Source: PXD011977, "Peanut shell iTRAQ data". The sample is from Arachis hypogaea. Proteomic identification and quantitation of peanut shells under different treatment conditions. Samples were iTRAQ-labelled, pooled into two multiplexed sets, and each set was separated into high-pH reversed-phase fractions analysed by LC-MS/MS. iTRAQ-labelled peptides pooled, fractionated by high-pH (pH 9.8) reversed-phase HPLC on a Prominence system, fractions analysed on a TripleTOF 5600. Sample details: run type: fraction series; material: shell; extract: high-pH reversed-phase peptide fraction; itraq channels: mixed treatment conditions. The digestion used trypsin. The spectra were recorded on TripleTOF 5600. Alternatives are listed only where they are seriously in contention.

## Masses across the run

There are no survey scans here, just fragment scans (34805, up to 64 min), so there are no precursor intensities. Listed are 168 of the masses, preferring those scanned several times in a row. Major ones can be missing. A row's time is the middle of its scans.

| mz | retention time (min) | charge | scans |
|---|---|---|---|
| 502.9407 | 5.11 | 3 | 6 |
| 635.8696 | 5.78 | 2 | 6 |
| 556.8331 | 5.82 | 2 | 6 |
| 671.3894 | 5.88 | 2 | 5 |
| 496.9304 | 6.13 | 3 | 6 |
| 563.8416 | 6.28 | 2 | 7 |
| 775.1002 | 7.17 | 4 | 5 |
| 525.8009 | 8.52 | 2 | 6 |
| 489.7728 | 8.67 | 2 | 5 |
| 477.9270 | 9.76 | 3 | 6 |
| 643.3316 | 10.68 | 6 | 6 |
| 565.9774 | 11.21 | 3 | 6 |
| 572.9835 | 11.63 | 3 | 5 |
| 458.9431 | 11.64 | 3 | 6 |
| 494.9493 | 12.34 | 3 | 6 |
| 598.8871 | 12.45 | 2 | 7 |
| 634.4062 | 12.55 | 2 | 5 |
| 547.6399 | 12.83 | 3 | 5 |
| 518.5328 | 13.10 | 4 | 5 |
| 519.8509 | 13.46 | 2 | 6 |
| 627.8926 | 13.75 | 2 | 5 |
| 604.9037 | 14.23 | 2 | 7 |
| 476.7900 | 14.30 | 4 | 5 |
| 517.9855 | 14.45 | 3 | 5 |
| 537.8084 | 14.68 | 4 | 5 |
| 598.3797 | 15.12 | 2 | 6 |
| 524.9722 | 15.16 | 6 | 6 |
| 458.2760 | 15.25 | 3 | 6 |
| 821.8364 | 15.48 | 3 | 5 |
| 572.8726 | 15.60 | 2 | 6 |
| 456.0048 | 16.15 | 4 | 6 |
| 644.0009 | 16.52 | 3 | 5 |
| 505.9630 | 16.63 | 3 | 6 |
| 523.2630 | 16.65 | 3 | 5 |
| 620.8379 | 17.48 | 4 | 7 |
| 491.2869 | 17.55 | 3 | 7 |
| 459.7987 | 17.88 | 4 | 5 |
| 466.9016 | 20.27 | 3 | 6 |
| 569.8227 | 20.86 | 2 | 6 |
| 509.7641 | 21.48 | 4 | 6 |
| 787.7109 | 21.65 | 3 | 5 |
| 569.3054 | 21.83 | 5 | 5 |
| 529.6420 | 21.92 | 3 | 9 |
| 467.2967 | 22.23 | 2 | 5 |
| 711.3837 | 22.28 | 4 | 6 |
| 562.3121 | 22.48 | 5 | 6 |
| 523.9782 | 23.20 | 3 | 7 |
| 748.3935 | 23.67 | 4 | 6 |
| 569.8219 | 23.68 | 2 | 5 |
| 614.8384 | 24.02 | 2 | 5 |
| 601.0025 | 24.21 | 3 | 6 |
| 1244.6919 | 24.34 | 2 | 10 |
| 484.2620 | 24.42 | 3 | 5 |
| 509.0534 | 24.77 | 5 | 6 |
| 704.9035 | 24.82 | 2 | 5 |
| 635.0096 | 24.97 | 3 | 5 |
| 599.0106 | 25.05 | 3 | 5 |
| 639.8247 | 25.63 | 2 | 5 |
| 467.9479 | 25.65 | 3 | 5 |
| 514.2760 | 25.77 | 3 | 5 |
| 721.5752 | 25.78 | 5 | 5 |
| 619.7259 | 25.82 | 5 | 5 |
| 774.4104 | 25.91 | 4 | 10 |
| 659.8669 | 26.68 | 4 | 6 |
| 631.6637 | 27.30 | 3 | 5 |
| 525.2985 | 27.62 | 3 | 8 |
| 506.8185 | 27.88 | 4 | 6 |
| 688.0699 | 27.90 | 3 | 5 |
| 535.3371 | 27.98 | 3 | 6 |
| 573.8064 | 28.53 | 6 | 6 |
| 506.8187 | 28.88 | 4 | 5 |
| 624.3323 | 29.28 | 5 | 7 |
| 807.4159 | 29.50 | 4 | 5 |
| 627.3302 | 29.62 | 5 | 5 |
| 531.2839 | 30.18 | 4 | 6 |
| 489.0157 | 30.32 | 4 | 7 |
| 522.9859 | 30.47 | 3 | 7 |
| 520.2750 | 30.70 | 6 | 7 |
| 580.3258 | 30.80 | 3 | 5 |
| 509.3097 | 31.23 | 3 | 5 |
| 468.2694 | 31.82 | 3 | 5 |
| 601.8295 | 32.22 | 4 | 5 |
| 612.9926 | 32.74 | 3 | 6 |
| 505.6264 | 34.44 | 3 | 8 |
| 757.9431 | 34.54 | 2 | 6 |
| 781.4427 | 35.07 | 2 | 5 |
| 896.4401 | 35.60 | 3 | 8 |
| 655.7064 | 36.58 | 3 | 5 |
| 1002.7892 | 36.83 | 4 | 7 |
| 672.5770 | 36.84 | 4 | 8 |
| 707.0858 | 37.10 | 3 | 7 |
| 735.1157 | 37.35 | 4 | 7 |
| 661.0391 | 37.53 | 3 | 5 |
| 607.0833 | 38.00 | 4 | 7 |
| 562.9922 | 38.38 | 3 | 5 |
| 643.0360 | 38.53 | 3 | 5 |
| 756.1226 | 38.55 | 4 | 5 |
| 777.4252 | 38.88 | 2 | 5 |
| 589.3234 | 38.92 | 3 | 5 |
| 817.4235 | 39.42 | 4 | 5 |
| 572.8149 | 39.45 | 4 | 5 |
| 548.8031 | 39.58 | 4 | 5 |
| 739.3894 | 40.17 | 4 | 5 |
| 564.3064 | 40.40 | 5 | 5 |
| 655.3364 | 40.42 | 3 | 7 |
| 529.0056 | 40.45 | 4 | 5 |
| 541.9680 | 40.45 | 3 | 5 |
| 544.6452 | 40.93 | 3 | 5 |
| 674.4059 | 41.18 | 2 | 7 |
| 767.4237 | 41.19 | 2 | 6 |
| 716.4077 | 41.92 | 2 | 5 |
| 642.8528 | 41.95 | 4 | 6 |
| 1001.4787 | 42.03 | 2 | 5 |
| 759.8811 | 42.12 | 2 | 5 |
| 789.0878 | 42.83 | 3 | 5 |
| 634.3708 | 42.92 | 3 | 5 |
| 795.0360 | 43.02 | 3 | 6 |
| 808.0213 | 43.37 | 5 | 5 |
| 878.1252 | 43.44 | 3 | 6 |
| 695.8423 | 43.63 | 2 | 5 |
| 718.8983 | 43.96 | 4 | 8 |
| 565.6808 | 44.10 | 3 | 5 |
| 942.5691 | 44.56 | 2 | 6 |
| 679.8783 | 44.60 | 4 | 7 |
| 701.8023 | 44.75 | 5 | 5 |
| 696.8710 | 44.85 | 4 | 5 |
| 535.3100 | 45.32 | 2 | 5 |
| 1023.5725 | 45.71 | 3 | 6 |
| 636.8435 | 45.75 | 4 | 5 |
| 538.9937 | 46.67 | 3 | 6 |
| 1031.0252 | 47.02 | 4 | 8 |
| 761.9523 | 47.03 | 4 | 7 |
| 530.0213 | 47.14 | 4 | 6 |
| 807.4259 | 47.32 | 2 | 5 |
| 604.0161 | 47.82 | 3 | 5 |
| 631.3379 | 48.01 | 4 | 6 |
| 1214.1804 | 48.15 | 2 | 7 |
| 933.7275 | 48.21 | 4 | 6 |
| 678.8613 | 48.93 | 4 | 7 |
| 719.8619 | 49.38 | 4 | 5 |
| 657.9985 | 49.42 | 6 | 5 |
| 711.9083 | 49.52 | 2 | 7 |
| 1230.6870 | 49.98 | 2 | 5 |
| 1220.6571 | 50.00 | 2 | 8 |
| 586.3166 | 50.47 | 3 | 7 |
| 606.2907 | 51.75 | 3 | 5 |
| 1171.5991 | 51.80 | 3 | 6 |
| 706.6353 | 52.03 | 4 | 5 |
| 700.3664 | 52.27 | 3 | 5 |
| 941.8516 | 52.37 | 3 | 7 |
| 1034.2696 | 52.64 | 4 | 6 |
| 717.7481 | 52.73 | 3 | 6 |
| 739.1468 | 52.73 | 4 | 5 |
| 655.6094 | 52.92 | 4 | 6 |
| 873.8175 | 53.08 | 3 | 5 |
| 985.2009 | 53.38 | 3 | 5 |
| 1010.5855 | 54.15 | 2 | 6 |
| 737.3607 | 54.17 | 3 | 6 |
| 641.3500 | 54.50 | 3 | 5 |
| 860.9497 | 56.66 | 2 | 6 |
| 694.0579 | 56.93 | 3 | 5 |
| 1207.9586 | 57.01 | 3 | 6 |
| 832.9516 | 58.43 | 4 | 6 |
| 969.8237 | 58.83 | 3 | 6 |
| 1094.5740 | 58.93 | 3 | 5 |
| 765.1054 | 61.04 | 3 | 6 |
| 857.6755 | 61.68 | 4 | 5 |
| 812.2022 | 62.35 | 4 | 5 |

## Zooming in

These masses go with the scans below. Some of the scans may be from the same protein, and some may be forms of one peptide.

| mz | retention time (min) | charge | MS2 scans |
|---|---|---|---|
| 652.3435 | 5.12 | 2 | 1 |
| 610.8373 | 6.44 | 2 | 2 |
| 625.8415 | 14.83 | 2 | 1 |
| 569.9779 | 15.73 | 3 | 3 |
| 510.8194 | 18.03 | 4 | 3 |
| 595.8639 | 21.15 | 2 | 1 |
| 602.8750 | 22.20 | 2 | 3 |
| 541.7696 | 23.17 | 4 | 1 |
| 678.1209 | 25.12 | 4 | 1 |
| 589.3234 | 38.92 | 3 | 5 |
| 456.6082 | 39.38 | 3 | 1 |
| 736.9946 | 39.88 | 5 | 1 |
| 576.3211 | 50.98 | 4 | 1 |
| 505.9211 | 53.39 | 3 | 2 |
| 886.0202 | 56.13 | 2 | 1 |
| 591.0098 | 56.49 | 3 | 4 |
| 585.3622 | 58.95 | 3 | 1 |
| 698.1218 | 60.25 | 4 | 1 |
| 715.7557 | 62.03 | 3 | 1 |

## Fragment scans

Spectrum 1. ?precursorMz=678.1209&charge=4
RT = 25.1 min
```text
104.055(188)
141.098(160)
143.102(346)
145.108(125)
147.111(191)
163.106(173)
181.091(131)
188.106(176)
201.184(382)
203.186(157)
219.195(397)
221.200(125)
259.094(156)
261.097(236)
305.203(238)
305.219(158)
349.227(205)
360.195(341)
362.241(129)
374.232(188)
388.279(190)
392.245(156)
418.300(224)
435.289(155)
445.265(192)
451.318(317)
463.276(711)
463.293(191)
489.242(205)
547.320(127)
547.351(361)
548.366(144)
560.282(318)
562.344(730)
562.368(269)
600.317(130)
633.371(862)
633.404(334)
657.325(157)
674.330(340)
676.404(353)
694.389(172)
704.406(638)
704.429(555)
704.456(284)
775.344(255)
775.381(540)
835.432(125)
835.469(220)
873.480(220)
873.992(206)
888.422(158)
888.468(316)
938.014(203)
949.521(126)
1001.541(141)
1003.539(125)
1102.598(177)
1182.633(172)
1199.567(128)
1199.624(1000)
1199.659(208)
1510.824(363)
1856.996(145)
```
Proposed sequence: (itraq8)-SAVAAMEGGK(itraq8)PTIITNAEGQR (confidence 99%)
From: Uncharacterized protein (Ahy_B04g069270, A0A444ZC42)
Ion assignments: 104.055 = Imm-M; 360.195 = y3; 392.245 = b1; 435.289 = a2; 445.265 = b2-H2O; 463.276 = b2; 489.242 = y4; 547.351 = internal-GGK(itraq8); 560.282 = y5; 562.344 = b3; 600.317 = y11++; 674.330 = y6; 704.429 = b5; 775.381 = y7; 835.469 = b6; 873.480 = y14++; 888.468 = y8; 938.014 = y15++; 1001.541 = y9; 1003.539 = y16++; 1102.598 = y10; 1182.633 = y11-NH3; 1199.624 = y11; 1510.824 = b10; 1856.996 = y15-H2O

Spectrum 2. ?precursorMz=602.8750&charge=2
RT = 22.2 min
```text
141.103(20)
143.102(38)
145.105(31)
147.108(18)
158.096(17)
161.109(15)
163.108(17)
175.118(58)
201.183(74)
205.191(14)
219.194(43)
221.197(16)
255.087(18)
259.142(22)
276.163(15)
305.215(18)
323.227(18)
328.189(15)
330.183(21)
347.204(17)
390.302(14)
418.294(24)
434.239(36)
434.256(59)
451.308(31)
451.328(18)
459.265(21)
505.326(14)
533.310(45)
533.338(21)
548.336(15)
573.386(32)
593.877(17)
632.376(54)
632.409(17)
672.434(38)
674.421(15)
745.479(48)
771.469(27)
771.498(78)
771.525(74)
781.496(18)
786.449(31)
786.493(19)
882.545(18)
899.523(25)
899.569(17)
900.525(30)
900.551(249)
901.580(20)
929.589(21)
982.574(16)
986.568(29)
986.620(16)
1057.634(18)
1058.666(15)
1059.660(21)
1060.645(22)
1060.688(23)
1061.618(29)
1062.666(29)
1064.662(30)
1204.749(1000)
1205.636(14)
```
Proposed sequence: (itraq8)-EVVLIATR (confidence 90%)
From: 40S ribosomal protein S7 (Ahy_A04g017107, A0A445DA11)
Ion assignments: 158.096 = y1-NH3; 175.118 = y1; 259.142 = y2-NH3; 276.163 = y2; 330.183 = y3-NH3; 347.204 = y3; 434.256 = b1; 505.326 = a2; 533.310 = b2; 593.877 = precursor-H2O++; 632.376 = b3; 672.434 = y6; 745.479 = b4; 771.498 = y7; 929.589 = b6; 1204.749 = precursor

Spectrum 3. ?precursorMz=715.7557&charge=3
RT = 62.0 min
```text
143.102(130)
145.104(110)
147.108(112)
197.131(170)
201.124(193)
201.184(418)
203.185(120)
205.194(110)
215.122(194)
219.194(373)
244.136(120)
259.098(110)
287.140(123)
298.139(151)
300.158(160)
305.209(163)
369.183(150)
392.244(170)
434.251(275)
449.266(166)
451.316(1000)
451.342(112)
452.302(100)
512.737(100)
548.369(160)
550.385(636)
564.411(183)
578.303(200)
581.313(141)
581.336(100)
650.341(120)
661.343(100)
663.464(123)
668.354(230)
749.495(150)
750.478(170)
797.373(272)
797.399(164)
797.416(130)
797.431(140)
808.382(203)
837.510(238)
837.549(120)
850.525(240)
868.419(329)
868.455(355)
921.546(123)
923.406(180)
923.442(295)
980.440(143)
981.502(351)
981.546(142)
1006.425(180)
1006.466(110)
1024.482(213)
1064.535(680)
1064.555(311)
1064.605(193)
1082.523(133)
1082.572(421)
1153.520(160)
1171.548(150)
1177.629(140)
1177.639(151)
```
Proposed sequence: (itraq8)-EFSEALTLLSSLVK(itraq8) (confidence 99%)
From: PCI domain-containing protein (Ahy_A07g035350, A0A445CDP4)
Ion assignments: 305.209 = intact tag; 434.251 = b1; 451.316 = y1; 550.385 = y2; 581.313 = b2; 650.341 = b3-H2O; 663.464 = y3; 668.354 = b3; 797.399 = b4; 837.549 = y5; 868.419 = b5; 981.502 = b6; 1064.555 = b7-H2O; 1082.572 = b7; 1177.639 = b8-H2O

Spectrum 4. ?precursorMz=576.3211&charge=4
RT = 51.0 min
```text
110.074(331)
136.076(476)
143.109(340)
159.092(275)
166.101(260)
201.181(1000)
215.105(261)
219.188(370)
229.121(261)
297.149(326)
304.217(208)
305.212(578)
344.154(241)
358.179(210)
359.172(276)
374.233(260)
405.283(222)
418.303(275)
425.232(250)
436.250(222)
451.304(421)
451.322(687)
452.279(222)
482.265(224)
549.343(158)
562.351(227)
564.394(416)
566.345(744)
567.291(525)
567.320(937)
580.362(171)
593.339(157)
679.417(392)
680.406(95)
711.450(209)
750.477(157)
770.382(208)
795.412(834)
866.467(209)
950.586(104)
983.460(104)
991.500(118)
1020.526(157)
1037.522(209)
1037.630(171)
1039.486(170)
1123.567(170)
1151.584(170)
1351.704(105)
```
Proposed sequence: (itraq8)-FDIDAN(deam)GILSVTAIDK(itraq8) with an M+1 precursor (confidence 75%); (itraq8)-FDIDANGILSVTAIDK(itraq8) with an M+2 precursor (confidence 15%)
From: Uncharacterized protein (Ahy_B04g069270, A0A444ZC42)
Ion assignments under the best match: 305.212 = intact tag; 451.322 = y1; 452.279 = b1; 566.345 = y2; 679.417 = y3; 680.406 = b3; 750.477 = y4; 795.412 = b4; 866.467 = b5; 950.586 = y6; 1037.630 = y7; 1151.584 = b8; 1351.704 = b10

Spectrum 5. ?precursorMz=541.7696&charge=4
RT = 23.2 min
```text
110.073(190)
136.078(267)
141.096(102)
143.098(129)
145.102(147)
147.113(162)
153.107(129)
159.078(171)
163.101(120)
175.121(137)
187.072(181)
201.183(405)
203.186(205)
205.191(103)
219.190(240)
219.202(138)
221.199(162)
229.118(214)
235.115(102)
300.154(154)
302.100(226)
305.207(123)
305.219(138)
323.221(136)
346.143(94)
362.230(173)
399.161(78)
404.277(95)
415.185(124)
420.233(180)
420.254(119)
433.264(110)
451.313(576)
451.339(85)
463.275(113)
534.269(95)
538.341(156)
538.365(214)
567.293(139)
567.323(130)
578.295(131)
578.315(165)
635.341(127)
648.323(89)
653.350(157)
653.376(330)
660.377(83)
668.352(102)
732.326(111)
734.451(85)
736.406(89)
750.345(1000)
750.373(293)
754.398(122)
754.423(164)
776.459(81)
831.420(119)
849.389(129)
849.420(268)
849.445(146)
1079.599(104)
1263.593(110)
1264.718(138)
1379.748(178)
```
Proposed sequence: (itraq8)-GTDGDVIDADFTDSK(itraq8) (confidence 99%)
From: Uncharacterized protein (Ahy_B04g069270, A0A444ZC42)
Ion assignments: 300.154 = internal-IDA; 362.230 = b1; 451.313 = y1; 463.275 = b2; 538.341 = y2; 578.315 = b3; 635.341 = b4; 653.376 = y3; 736.406 = y4-H2O; 750.345 = b5; 754.423 = y4; 831.420 = b6-H2O; 849.420 = b6; 1263.593 = b10

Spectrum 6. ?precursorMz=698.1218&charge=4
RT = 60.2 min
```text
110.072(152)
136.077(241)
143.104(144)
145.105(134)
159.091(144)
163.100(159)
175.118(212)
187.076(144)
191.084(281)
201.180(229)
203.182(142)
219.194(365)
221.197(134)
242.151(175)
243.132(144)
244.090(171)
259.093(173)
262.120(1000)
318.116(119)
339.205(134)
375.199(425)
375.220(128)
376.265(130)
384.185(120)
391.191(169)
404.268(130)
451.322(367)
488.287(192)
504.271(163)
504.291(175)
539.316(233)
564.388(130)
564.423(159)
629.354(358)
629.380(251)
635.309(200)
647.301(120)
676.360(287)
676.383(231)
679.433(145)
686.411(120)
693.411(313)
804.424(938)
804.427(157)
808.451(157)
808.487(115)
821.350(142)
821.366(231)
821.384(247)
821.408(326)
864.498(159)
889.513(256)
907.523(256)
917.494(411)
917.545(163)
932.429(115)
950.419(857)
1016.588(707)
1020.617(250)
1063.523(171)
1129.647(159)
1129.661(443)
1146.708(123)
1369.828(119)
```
Proposed sequence: (itraq8)-AYHQIVLQILDQLEGEMISER (confidence 99%)
From: SH3 domain-containing protein (Ahy_B03g068044, A0A445A8K2)
Ion assignments: 110.072 = Imm-H; 136.077 = Imm-Y; 175.118 = y1; 391.191 = y3; 504.271 = y4; 539.316 = b2; 629.354 = b8++; 635.309 = y5; 676.383 = b3; 804.427 = b4; 821.384 = y7; 889.513 = a5; 917.494 = b5; 932.429 = y8-H2O; 950.419 = y8; 1016.588 = b6; 1063.523 = y9; 1129.661 = b7

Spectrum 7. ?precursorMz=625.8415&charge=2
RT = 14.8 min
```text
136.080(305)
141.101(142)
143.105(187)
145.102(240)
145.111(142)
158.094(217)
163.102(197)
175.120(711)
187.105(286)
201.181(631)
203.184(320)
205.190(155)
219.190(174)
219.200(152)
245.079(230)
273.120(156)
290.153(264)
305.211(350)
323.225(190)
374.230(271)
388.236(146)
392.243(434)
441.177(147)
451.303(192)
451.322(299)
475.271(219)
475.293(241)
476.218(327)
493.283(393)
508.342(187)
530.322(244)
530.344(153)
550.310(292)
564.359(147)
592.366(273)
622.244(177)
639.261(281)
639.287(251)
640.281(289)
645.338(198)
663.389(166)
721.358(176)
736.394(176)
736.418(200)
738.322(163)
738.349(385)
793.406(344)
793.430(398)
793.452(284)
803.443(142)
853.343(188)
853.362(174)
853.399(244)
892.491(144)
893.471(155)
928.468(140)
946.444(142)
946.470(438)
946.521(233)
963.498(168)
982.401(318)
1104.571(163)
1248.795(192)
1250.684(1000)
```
Proposed sequence: (itraq8)-SVDDELIR (confidence 90%)
From: NAB domain-containing protein (Ahy_B03g064376, A0A444ZZG5)
Ion assignments: 158.094 = y1-NH3; 175.120 = y1; 305.211 = intact tag; 392.243 = b1; 530.322 = y4; 721.358 = b4; 963.498 = b6; 1250.684 = precursor

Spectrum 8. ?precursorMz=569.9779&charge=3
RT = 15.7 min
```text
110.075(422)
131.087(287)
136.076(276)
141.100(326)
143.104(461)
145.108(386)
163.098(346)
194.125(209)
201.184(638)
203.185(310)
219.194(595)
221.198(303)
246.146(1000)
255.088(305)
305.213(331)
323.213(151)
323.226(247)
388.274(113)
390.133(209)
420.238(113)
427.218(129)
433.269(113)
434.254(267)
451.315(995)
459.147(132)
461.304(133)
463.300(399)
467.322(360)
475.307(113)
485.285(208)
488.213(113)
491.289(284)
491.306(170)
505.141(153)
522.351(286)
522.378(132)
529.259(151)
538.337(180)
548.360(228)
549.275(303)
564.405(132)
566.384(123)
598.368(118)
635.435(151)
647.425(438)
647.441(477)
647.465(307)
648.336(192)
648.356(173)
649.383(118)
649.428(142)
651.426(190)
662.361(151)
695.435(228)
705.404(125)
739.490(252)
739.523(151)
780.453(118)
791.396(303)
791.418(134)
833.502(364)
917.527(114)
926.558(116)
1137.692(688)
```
Proposed sequence: (itraq8)-EDIEHELSK(itraq8) (confidence 75%)
From: Protein TIC 22, chloroplastic (Ahy_A07g034235, A0A445CB82), if the peptide is right
Ion assignments: 305.213 = intact tag; 434.254 = b1; 451.315 = y1; 529.259 = b6++; 538.337 = y2; 549.275 = b2; 651.426 = y3; 662.361 = b3; 791.418 = b4; 917.527 = y5

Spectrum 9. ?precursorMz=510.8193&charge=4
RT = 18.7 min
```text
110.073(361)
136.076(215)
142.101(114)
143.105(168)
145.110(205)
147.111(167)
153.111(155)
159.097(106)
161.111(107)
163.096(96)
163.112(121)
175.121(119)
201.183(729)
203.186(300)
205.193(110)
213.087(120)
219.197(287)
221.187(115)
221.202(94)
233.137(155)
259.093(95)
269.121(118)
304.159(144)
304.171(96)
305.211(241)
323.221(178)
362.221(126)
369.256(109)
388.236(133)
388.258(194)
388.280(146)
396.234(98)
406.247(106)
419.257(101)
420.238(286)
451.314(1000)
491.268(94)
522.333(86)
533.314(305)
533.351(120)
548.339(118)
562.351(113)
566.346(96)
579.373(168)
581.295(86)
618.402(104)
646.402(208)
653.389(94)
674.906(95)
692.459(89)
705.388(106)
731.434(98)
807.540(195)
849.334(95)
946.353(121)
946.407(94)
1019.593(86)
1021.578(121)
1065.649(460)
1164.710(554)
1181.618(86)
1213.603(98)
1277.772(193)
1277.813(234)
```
Proposed sequence: (itraq8)-K(itraq8)AAGEVLALQK(itraq8) (confidence 99%)
From: Glucose-6-phosphate isomerase (Ahy_A08g038524, A0A445BTQ1)
Ion assignments: 305.211 = intact tag; 369.256 = b1++; 451.314 = y1; 562.351 = y2-NH3; 579.373 = y2; 692.459 = y3; 1065.649 = b5; 1164.710 = b6; 1277.813 = b7

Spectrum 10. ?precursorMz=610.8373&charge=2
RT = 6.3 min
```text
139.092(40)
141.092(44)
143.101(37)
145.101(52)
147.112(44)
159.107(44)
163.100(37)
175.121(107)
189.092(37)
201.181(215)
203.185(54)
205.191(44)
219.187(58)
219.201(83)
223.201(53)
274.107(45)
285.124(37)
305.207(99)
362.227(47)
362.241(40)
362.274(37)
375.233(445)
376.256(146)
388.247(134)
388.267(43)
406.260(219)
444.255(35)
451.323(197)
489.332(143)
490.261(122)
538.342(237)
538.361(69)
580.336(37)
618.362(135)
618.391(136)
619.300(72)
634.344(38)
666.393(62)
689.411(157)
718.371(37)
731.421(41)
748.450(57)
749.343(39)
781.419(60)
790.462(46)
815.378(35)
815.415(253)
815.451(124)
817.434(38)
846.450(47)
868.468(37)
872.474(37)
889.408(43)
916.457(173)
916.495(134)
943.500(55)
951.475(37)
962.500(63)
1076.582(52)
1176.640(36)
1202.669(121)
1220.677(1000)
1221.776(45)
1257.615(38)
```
Proposed sequence: (itraq8)-TPVEN(deam)SLR (confidence 99%)
From: Uncharacterized protein (Ahy_B04g069270, A0A444ZC42)
Ion assignments: 175.121 = y1; 375.233 = y3; 406.260 = b1; 490.261 = y4; 619.300 = y5; 718.371 = y6; 731.421 = b4; 815.415 = y7; 846.450 = b5; 916.457 = b6-NH3; 1220.677 = precursor

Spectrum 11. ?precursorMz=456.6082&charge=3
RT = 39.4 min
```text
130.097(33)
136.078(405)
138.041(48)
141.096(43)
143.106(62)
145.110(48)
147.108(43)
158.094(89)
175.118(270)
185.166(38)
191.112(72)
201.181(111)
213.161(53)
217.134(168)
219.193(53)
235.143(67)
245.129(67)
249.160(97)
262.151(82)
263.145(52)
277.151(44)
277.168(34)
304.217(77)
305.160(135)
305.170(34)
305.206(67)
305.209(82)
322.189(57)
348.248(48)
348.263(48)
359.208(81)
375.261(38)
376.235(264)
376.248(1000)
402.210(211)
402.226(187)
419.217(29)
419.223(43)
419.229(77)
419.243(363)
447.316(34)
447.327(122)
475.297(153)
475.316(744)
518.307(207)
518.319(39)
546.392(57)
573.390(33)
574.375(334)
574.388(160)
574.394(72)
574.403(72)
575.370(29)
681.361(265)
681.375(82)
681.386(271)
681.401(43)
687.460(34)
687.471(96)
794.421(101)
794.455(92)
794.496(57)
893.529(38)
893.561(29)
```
Proposed sequence: (itraq8)-AVVIYVPFR (confidence 99%)
From: 40S ribosomal protein S7 (Ahy_A04g017107, A0A445DA11)
Ion assignments: 136.078 = Imm-Y; 158.094 = y1-NH3; 175.118 = y1; 185.166 = internal-VI-CO; 213.161 = internal-VI; 217.134 = internal-PF-CO; 245.129 = internal-PF; 305.160 = y2-NH3; 322.189 = y2; 348.248 = a1; 376.248 = b1; 402.210 = y3-NH3; 419.243 = y3; 447.327 = a2; 475.316 = b2; 518.307 = y4; 546.392 = a3; 574.388 = b3; 681.375 = y5; 687.471 = b4; 794.455 = y6; 893.529 = y7

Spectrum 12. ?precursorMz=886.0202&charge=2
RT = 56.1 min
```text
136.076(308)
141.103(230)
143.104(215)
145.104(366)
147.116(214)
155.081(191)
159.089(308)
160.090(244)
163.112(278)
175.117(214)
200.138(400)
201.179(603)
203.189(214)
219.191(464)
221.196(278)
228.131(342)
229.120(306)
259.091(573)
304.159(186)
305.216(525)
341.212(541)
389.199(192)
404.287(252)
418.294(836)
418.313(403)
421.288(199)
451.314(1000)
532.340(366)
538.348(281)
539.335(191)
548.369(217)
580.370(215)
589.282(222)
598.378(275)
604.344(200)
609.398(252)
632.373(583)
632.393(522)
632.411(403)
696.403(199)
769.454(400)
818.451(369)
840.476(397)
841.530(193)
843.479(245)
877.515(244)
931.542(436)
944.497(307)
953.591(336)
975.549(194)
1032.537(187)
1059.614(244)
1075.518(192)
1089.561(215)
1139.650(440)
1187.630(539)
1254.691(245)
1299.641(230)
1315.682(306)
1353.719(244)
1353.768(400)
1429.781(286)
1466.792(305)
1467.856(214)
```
Proposed sequence: (itraq8)-IVDWLAGNFK(itraq8) (confidence 99%)
From: Uncharacterized protein (Ahy_B04g069270, A0A444ZC42)
Ion assignments: 159.089 = Imm-W; 418.294 = b1; 451.314 = y1; 598.378 = y2; 632.393 = b3; 769.454 = y4; 840.476 = y5; 877.515 = precursor-NH3++; 931.542 = b5; 953.591 = y6; 1059.614 = b7; 1139.650 = y7; 1254.691 = y8; 1353.768 = y9

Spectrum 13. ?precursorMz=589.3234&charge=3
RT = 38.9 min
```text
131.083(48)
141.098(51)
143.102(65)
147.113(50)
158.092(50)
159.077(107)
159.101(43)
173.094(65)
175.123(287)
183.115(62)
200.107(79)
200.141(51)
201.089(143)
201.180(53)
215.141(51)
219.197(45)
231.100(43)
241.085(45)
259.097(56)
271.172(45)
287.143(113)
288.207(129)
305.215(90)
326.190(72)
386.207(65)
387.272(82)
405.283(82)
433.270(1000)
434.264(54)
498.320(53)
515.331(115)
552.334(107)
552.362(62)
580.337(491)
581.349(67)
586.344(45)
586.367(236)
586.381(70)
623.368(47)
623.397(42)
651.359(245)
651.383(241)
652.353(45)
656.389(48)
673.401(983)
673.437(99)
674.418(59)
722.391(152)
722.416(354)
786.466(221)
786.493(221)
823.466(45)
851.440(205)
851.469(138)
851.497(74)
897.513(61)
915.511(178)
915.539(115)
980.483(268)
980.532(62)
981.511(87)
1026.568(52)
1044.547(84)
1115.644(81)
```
Proposed sequence: (itraq8)-QFAAEEISAQVLR (confidence 99%)
From: Uncharacterized protein (Ahy_B04g069270, A0A444ZC42)
Ion assignments: 131.083 = internal-SA-CO; 158.092 = y1-NH3; 159.077 = internal-SA; 173.094 = internal-AE-CO; 201.089 = internal-AE; 271.172 = y2-NH3; 288.207 = y2; 305.215 = intact tag; 386.207 = internal-SAQV; 387.272 = y3; 405.283 = a1; 433.270 = b1; 515.331 = y4; 552.334 = a2; 580.337 = b2; 586.367 = y5; 651.383 = b3; 673.401 = y6; 722.416 = b4; 786.493 = y7; 823.466 = a5; 851.469 = b5; 897.513 = y8-H2O; 915.539 = y8; 980.483 = b6; 1026.568 = y9-H2O

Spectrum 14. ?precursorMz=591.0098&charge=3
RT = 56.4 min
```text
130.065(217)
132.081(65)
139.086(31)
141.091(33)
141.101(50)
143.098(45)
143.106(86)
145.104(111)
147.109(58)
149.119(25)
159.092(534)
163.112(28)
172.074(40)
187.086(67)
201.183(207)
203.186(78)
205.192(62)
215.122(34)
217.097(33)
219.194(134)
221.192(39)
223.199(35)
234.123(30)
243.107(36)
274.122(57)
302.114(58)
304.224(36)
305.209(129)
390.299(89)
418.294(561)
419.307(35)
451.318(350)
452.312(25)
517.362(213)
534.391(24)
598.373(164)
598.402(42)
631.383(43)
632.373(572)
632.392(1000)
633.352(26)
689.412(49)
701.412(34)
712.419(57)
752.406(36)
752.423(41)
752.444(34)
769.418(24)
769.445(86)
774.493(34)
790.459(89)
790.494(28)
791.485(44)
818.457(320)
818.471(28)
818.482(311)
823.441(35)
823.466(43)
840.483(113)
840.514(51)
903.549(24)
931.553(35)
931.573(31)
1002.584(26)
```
The same neutral mass as scan 12, in a different charge state and at about the same time. Shared peaks include that scan's b1, b3, b5, y1, y2, y4 and y5.
Proposed sequence: (itraq8)-IVDWLAGNFK(itraq8) (confidence 99%)
From: Uncharacterized protein (Ahy_B04g069270, A0A444ZC42)
Ion assignments: 159.092 = Imm-W; 243.107 = internal-AGN; 302.114 = internal-DW; 305.209 = intact tag; 390.299 = a1; 418.294 = b1; 451.318 = y1; 517.362 = b2; 598.373 = y2; 632.392 = b3; 712.419 = y3; 752.423 = y4-NH3; 769.445 = y4; 818.471 = b4; 823.466 = y5-NH3; 840.483 = y5; 903.549 = a5; 931.553 = b5; 1002.584 = b6

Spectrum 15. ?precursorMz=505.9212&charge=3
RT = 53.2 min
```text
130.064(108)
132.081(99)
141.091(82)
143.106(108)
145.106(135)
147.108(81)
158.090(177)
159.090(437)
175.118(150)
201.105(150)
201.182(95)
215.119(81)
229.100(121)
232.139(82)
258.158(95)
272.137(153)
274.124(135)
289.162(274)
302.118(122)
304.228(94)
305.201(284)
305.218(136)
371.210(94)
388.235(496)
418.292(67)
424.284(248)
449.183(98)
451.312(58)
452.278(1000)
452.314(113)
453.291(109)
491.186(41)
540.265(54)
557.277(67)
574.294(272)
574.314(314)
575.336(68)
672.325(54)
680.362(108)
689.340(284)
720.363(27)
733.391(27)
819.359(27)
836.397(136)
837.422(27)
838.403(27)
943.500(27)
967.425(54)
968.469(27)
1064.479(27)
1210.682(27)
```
Proposed sequence: (itraq8)-FPMFDWVGGR (confidence 99%)
From: Glucose-6-phosphate isomerase (Ahy_A08g038524, A0A445BTQ1)
Ion assignments: 158.090 = y1-NH3; 159.090 = Imm-W; 175.118 = y1; 201.105 = internal-PM-CO; 229.100 = internal-PM; 232.139 = y2; 272.137 = y3-NH3; 289.162 = y3; 371.210 = y4-NH3; 388.235 = y4; 424.284 = a1; 449.183 = internal-FDW; 452.278 = b1; 557.277 = y5-NH3; 574.314 = y5; 680.362 = b3; 689.340 = y6; 836.397 = y7; 1064.479 = y9

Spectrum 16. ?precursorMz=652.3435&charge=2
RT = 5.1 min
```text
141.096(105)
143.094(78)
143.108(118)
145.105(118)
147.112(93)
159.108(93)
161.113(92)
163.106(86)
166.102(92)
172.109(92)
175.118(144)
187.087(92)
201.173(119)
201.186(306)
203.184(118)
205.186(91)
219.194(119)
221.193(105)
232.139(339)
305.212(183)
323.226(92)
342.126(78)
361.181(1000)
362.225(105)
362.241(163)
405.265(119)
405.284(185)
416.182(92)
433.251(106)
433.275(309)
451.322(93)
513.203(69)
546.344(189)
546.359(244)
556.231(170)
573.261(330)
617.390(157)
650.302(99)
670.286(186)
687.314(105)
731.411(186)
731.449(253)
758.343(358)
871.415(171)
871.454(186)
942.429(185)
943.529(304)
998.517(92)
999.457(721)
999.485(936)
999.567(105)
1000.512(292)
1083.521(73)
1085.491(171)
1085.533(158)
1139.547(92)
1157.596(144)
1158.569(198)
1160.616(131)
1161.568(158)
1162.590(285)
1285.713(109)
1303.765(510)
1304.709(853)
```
Proposed sequence: (itraq8)-GAIANPDEGR (confidence 99%)
From: Glucose-6-phosphate isomerase (Ahy_A08g038524, A0A445BTQ1)
Ion assignments: 175.118 = y1; 232.139 = y2; 305.212 = intact tag; 361.181 = y3; 362.241 = b1; 405.284 = a2; 433.275 = b2; 546.359 = b3; 556.231 = y5-NH3; 573.261 = y5; 617.390 = b4; 670.286 = y6-NH3; 687.314 = y6; 731.449 = b5; 758.343 = y7; 871.415 = y8; 943.529 = b7

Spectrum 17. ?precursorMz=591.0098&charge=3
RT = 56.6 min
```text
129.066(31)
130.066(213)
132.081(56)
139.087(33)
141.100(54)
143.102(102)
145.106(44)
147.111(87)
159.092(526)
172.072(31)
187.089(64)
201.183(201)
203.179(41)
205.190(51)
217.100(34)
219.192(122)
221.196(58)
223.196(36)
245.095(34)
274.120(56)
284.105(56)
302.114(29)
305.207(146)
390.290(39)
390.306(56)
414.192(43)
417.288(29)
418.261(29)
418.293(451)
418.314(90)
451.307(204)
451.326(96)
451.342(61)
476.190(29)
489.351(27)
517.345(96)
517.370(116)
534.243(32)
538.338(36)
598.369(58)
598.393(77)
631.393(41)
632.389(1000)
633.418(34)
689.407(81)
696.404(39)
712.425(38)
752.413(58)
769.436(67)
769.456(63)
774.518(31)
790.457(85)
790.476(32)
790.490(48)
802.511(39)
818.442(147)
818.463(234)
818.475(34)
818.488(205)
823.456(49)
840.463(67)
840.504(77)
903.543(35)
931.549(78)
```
The same precursor as scan 14 and at about the same time. Shared peaks include scan 14's b1, b2, b3, b4, b5, y1, y3 and y4.
Proposed sequence: (itraq8)-IVDWLAGNFK(itraq8) (confidence 99%)
From: Uncharacterized protein (Ahy_B04g069270, A0A444ZC42)
Ion assignments: 129.066 = internal-AG; 159.092 = Imm-W; 172.072 = internal-GN; 274.120 = internal-DW-CO; 302.114 = internal-DW; 390.306 = a1; 418.293 = b1; 451.326 = y1; 517.370 = b2; 598.393 = y2; 632.389 = b3; 712.425 = y3; 752.413 = y4-NH3; 769.456 = y4; 790.476 = a4; 818.475 = b4; 823.456 = y5-NH3; 840.504 = y5; 931.549 = b5

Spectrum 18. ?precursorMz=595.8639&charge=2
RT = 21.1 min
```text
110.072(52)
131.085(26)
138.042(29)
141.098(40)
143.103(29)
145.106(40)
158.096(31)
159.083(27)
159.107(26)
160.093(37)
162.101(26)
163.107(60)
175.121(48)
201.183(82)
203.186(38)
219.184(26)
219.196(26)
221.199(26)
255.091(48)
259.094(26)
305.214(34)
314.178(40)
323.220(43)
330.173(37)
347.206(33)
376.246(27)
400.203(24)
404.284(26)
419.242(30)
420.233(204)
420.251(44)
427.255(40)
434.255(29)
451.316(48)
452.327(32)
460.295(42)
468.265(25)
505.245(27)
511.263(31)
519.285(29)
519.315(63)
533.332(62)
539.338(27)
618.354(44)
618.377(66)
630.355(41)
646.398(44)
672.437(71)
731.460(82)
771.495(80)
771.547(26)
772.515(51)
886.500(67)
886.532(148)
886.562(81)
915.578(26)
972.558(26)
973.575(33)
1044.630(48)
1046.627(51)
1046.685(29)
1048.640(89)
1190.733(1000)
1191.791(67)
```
Proposed sequence: (itraq8)-DVVLIATR (confidence 95%)
From: a variant or close relative of 40S ribosomal protein S7 (Ahy_A04g017107, A0A445DA11)
Ion assignments: 175.121 = y1; 305.214 = intact tag; 330.173 = y3-NH3; 347.206 = y3; 420.233 = b1; 460.295 = y4; 519.315 = b2; 618.377 = b3; 672.437 = y6; 731.460 = b4; 771.495 = y7; 915.578 = b6; 1190.733 = precursor

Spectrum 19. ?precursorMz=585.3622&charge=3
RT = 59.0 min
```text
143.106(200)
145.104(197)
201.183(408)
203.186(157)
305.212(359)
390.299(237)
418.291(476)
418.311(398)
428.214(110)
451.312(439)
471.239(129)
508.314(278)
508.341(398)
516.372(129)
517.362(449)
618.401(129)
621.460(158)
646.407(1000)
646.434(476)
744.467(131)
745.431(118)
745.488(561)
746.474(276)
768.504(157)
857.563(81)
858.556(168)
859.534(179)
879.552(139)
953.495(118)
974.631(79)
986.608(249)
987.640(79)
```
Proposed sequence: (itraq8)-IVEVLQFIGK(itraq8) (confidence 99%)
From: AAA+ ATPase domain-containing protein (Ahy_B10g106119, A0A444X9T1)
Ion assignments: 305.212 = intact tag; 390.299 = a1; 418.291 = b1; 451.312 = y1; 508.341 = y2; 517.362 = b2; 618.401 = a3; 646.407 = b3; 745.488 = b4; 768.504 = y4; 858.556 = b5; 986.608 = b6

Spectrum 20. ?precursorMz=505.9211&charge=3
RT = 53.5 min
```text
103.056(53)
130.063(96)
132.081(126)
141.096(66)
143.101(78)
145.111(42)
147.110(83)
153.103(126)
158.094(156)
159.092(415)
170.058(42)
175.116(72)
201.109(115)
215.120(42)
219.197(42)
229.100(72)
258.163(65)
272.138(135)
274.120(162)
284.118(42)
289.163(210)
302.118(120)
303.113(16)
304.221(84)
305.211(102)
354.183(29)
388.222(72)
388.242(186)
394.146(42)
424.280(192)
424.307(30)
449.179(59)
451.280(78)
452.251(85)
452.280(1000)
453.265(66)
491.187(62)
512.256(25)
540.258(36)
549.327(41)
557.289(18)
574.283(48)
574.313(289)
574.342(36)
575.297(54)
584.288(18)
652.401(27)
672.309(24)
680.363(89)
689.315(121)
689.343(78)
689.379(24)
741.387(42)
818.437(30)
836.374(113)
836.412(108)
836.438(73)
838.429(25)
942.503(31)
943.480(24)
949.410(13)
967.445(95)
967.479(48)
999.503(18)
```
Same precursor as scan 15 and at about the same time. The peaks in common include that scan's b1, b3, y1, y3, y5, y6 and y7.
Proposed sequence: (itraq8)-FPMFDWVGGR (confidence 99%)
From: Glucose-6-phosphate isomerase (Ahy_A08g038524, A0A445BTQ1)
Ion assignments: 158.094 = y1-NH3; 159.092 = Imm-W; 175.116 = y1; 229.100 = internal-PM; 272.138 = y3-NH3; 289.163 = y3; 305.211 = intact tag; 394.146 = internal-MFD; 424.280 = a1; 449.179 = internal-FDW; 452.280 = b1; 549.327 = b2; 557.289 = y5-NH3; 574.313 = y5; 672.309 = y6-NH3; 680.363 = b3; 689.343 = y6; 836.412 = y7; 967.445 = y8

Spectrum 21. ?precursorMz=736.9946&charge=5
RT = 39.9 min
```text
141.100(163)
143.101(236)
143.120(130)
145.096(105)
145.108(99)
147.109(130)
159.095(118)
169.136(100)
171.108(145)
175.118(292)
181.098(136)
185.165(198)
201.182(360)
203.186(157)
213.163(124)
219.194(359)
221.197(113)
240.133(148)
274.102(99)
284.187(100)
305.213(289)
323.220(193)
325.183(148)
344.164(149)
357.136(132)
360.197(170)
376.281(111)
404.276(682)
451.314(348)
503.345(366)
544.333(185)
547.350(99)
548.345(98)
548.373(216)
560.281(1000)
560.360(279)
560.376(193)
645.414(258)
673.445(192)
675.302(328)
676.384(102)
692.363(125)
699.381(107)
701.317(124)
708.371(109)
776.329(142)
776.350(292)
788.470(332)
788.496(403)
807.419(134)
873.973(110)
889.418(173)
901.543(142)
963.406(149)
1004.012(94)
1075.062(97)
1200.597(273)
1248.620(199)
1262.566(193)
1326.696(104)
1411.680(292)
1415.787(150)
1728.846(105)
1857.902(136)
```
Proposed sequence: (itraq8)-VVGIDLGTTNSAVAAMEGGK(itraq8)PTIITN(deam)AEGQR with an M+1 precursor (confidence 55%); (itraq8)-VVGIDLGTTN(deam)SAVAAMEGGK(itraq8)PTIITN(deam)AEGQR (confidence 30%)
From: Uncharacterized protein (Ahy_B04g069270, A0A444ZC42)
Ion assignments under the best match: 175.118 = y1; 305.213 = intact tag; 360.197 = y3; 376.281 = a1; 404.276 = b1; 503.345 = b2; 547.350 = internal-GGK(itraq8); 560.281 = y5; 560.376 = b3; 673.445 = b4; 675.302 = y6; 776.350 = y7; 788.470 = b5; 873.973 = y14++; 889.418 = y8; 1004.012 = y16++; 1075.062 = y18++; 1200.597 = y11; 1415.787 = b12-NH3

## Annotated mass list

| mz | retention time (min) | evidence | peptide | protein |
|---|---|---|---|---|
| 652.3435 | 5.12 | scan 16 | (itraq8)-GAIANPDEGR | Glucose-6-phosphate isomerase (A0A445BTQ1) |
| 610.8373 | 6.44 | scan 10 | (itraq8)-TPVEN(deam)SLR | Uncharacterized protein (A0A444ZC42) |
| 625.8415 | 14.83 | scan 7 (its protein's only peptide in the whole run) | (itraq8)-SVDDELIR | NAB domain-containing protein (A0A444ZZG5) (rests on one peptide) |
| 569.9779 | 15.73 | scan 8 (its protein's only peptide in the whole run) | (itraq8)-EDIEHELSK(itraq8) (uncertain) | Protein TIC 22, chloroplastic (A0A445CB82), if the peptide is right (rests on one peptide) |
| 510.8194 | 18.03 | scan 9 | (itraq8)-K(itraq8)AAGEVLALQK(itraq8) | Glucose-6-phosphate isomerase (A0A445BTQ1) |
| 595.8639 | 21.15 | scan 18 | (itraq8)-DVVLIATR | a variant or close relative of 40S ribosomal protein S7 (A0A445DA11) |
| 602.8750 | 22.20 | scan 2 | (itraq8)-EVVLIATR | 40S ribosomal protein S7 (A0A445DA11) |
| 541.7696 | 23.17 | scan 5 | (itraq8)-GTDGDVIDADFTDSK(itraq8) | Uncharacterized protein (A0A444ZC42) |
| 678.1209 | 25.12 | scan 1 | (itraq8)-SAVAAMEGGK(itraq8)PTIITNAEGQR | Uncharacterized protein (A0A444ZC42) |
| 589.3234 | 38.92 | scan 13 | (itraq8)-QFAAEEISAQVLR | Uncharacterized protein (A0A444ZC42) |
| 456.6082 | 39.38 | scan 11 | (itraq8)-AVVIYVPFR | 40S ribosomal protein S7 (A0A445DA11) |
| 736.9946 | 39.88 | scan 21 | (itraq8)-VVGIDLGTTNSAVAAMEGGK(itraq8)PTIITN(deam)AEGQR with an M+1 precursor (uncertain) | Uncharacterized protein (A0A444ZC42) |
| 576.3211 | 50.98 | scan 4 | (itraq8)-FDIDAN(deam)GILSVTAIDK(itraq8) with an M+1 precursor (uncertain) | Uncharacterized protein (A0A444ZC42) |
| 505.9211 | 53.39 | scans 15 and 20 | (itraq8)-FPMFDWVGGR | Glucose-6-phosphate isomerase (A0A445BTQ1) |
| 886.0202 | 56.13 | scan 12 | (itraq8)-IVDWLAGNFK(itraq8) | Uncharacterized protein (A0A444ZC42) |
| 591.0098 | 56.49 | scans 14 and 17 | (itraq8)-IVDWLAGNFK(itraq8) | Uncharacterized protein (A0A444ZC42) |
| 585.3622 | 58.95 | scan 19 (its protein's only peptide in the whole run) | (itraq8)-IVEVLQFIGK(itraq8) | AAA+ ATPase domain-containing protein (A0A444X9T1) (rests on one peptide) |
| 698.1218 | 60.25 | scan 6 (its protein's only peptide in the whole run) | (itraq8)-AYHQIVLQILDQLEGEMISER | SH3 domain-containing protein (A0A445A8K2) (rests on one peptide) |
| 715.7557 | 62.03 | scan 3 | (itraq8)-EFSEALTLLSSLVK(itraq8) | PCI domain-containing protein (A0A445CDP4) |

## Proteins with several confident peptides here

- Scans 1, 4, 5, 10, 12, 13, 14, 17 and 21: 7 peptides of Uncharacterized protein (Ahy_B04g069270, A0A444ZC42). These scans cover residues 71-101, 176-188, 298-307, 380-387, 538-553 and 690-704 of its 842 residues.
- Scans 2, 11 and 18: 3 peptides of 40S ribosomal protein S7 (Ahy_A04g017107, A0A445DA11) or of its close relatives.
- Scans 9, 15, 16 and 20: 3 peptides of Glucose-6-phosphate isomerase (Ahy_A08g038524, A0A445BTQ1). These scans cover residues 672-681, 847-856 and 1075-1085 of its 1161 residues.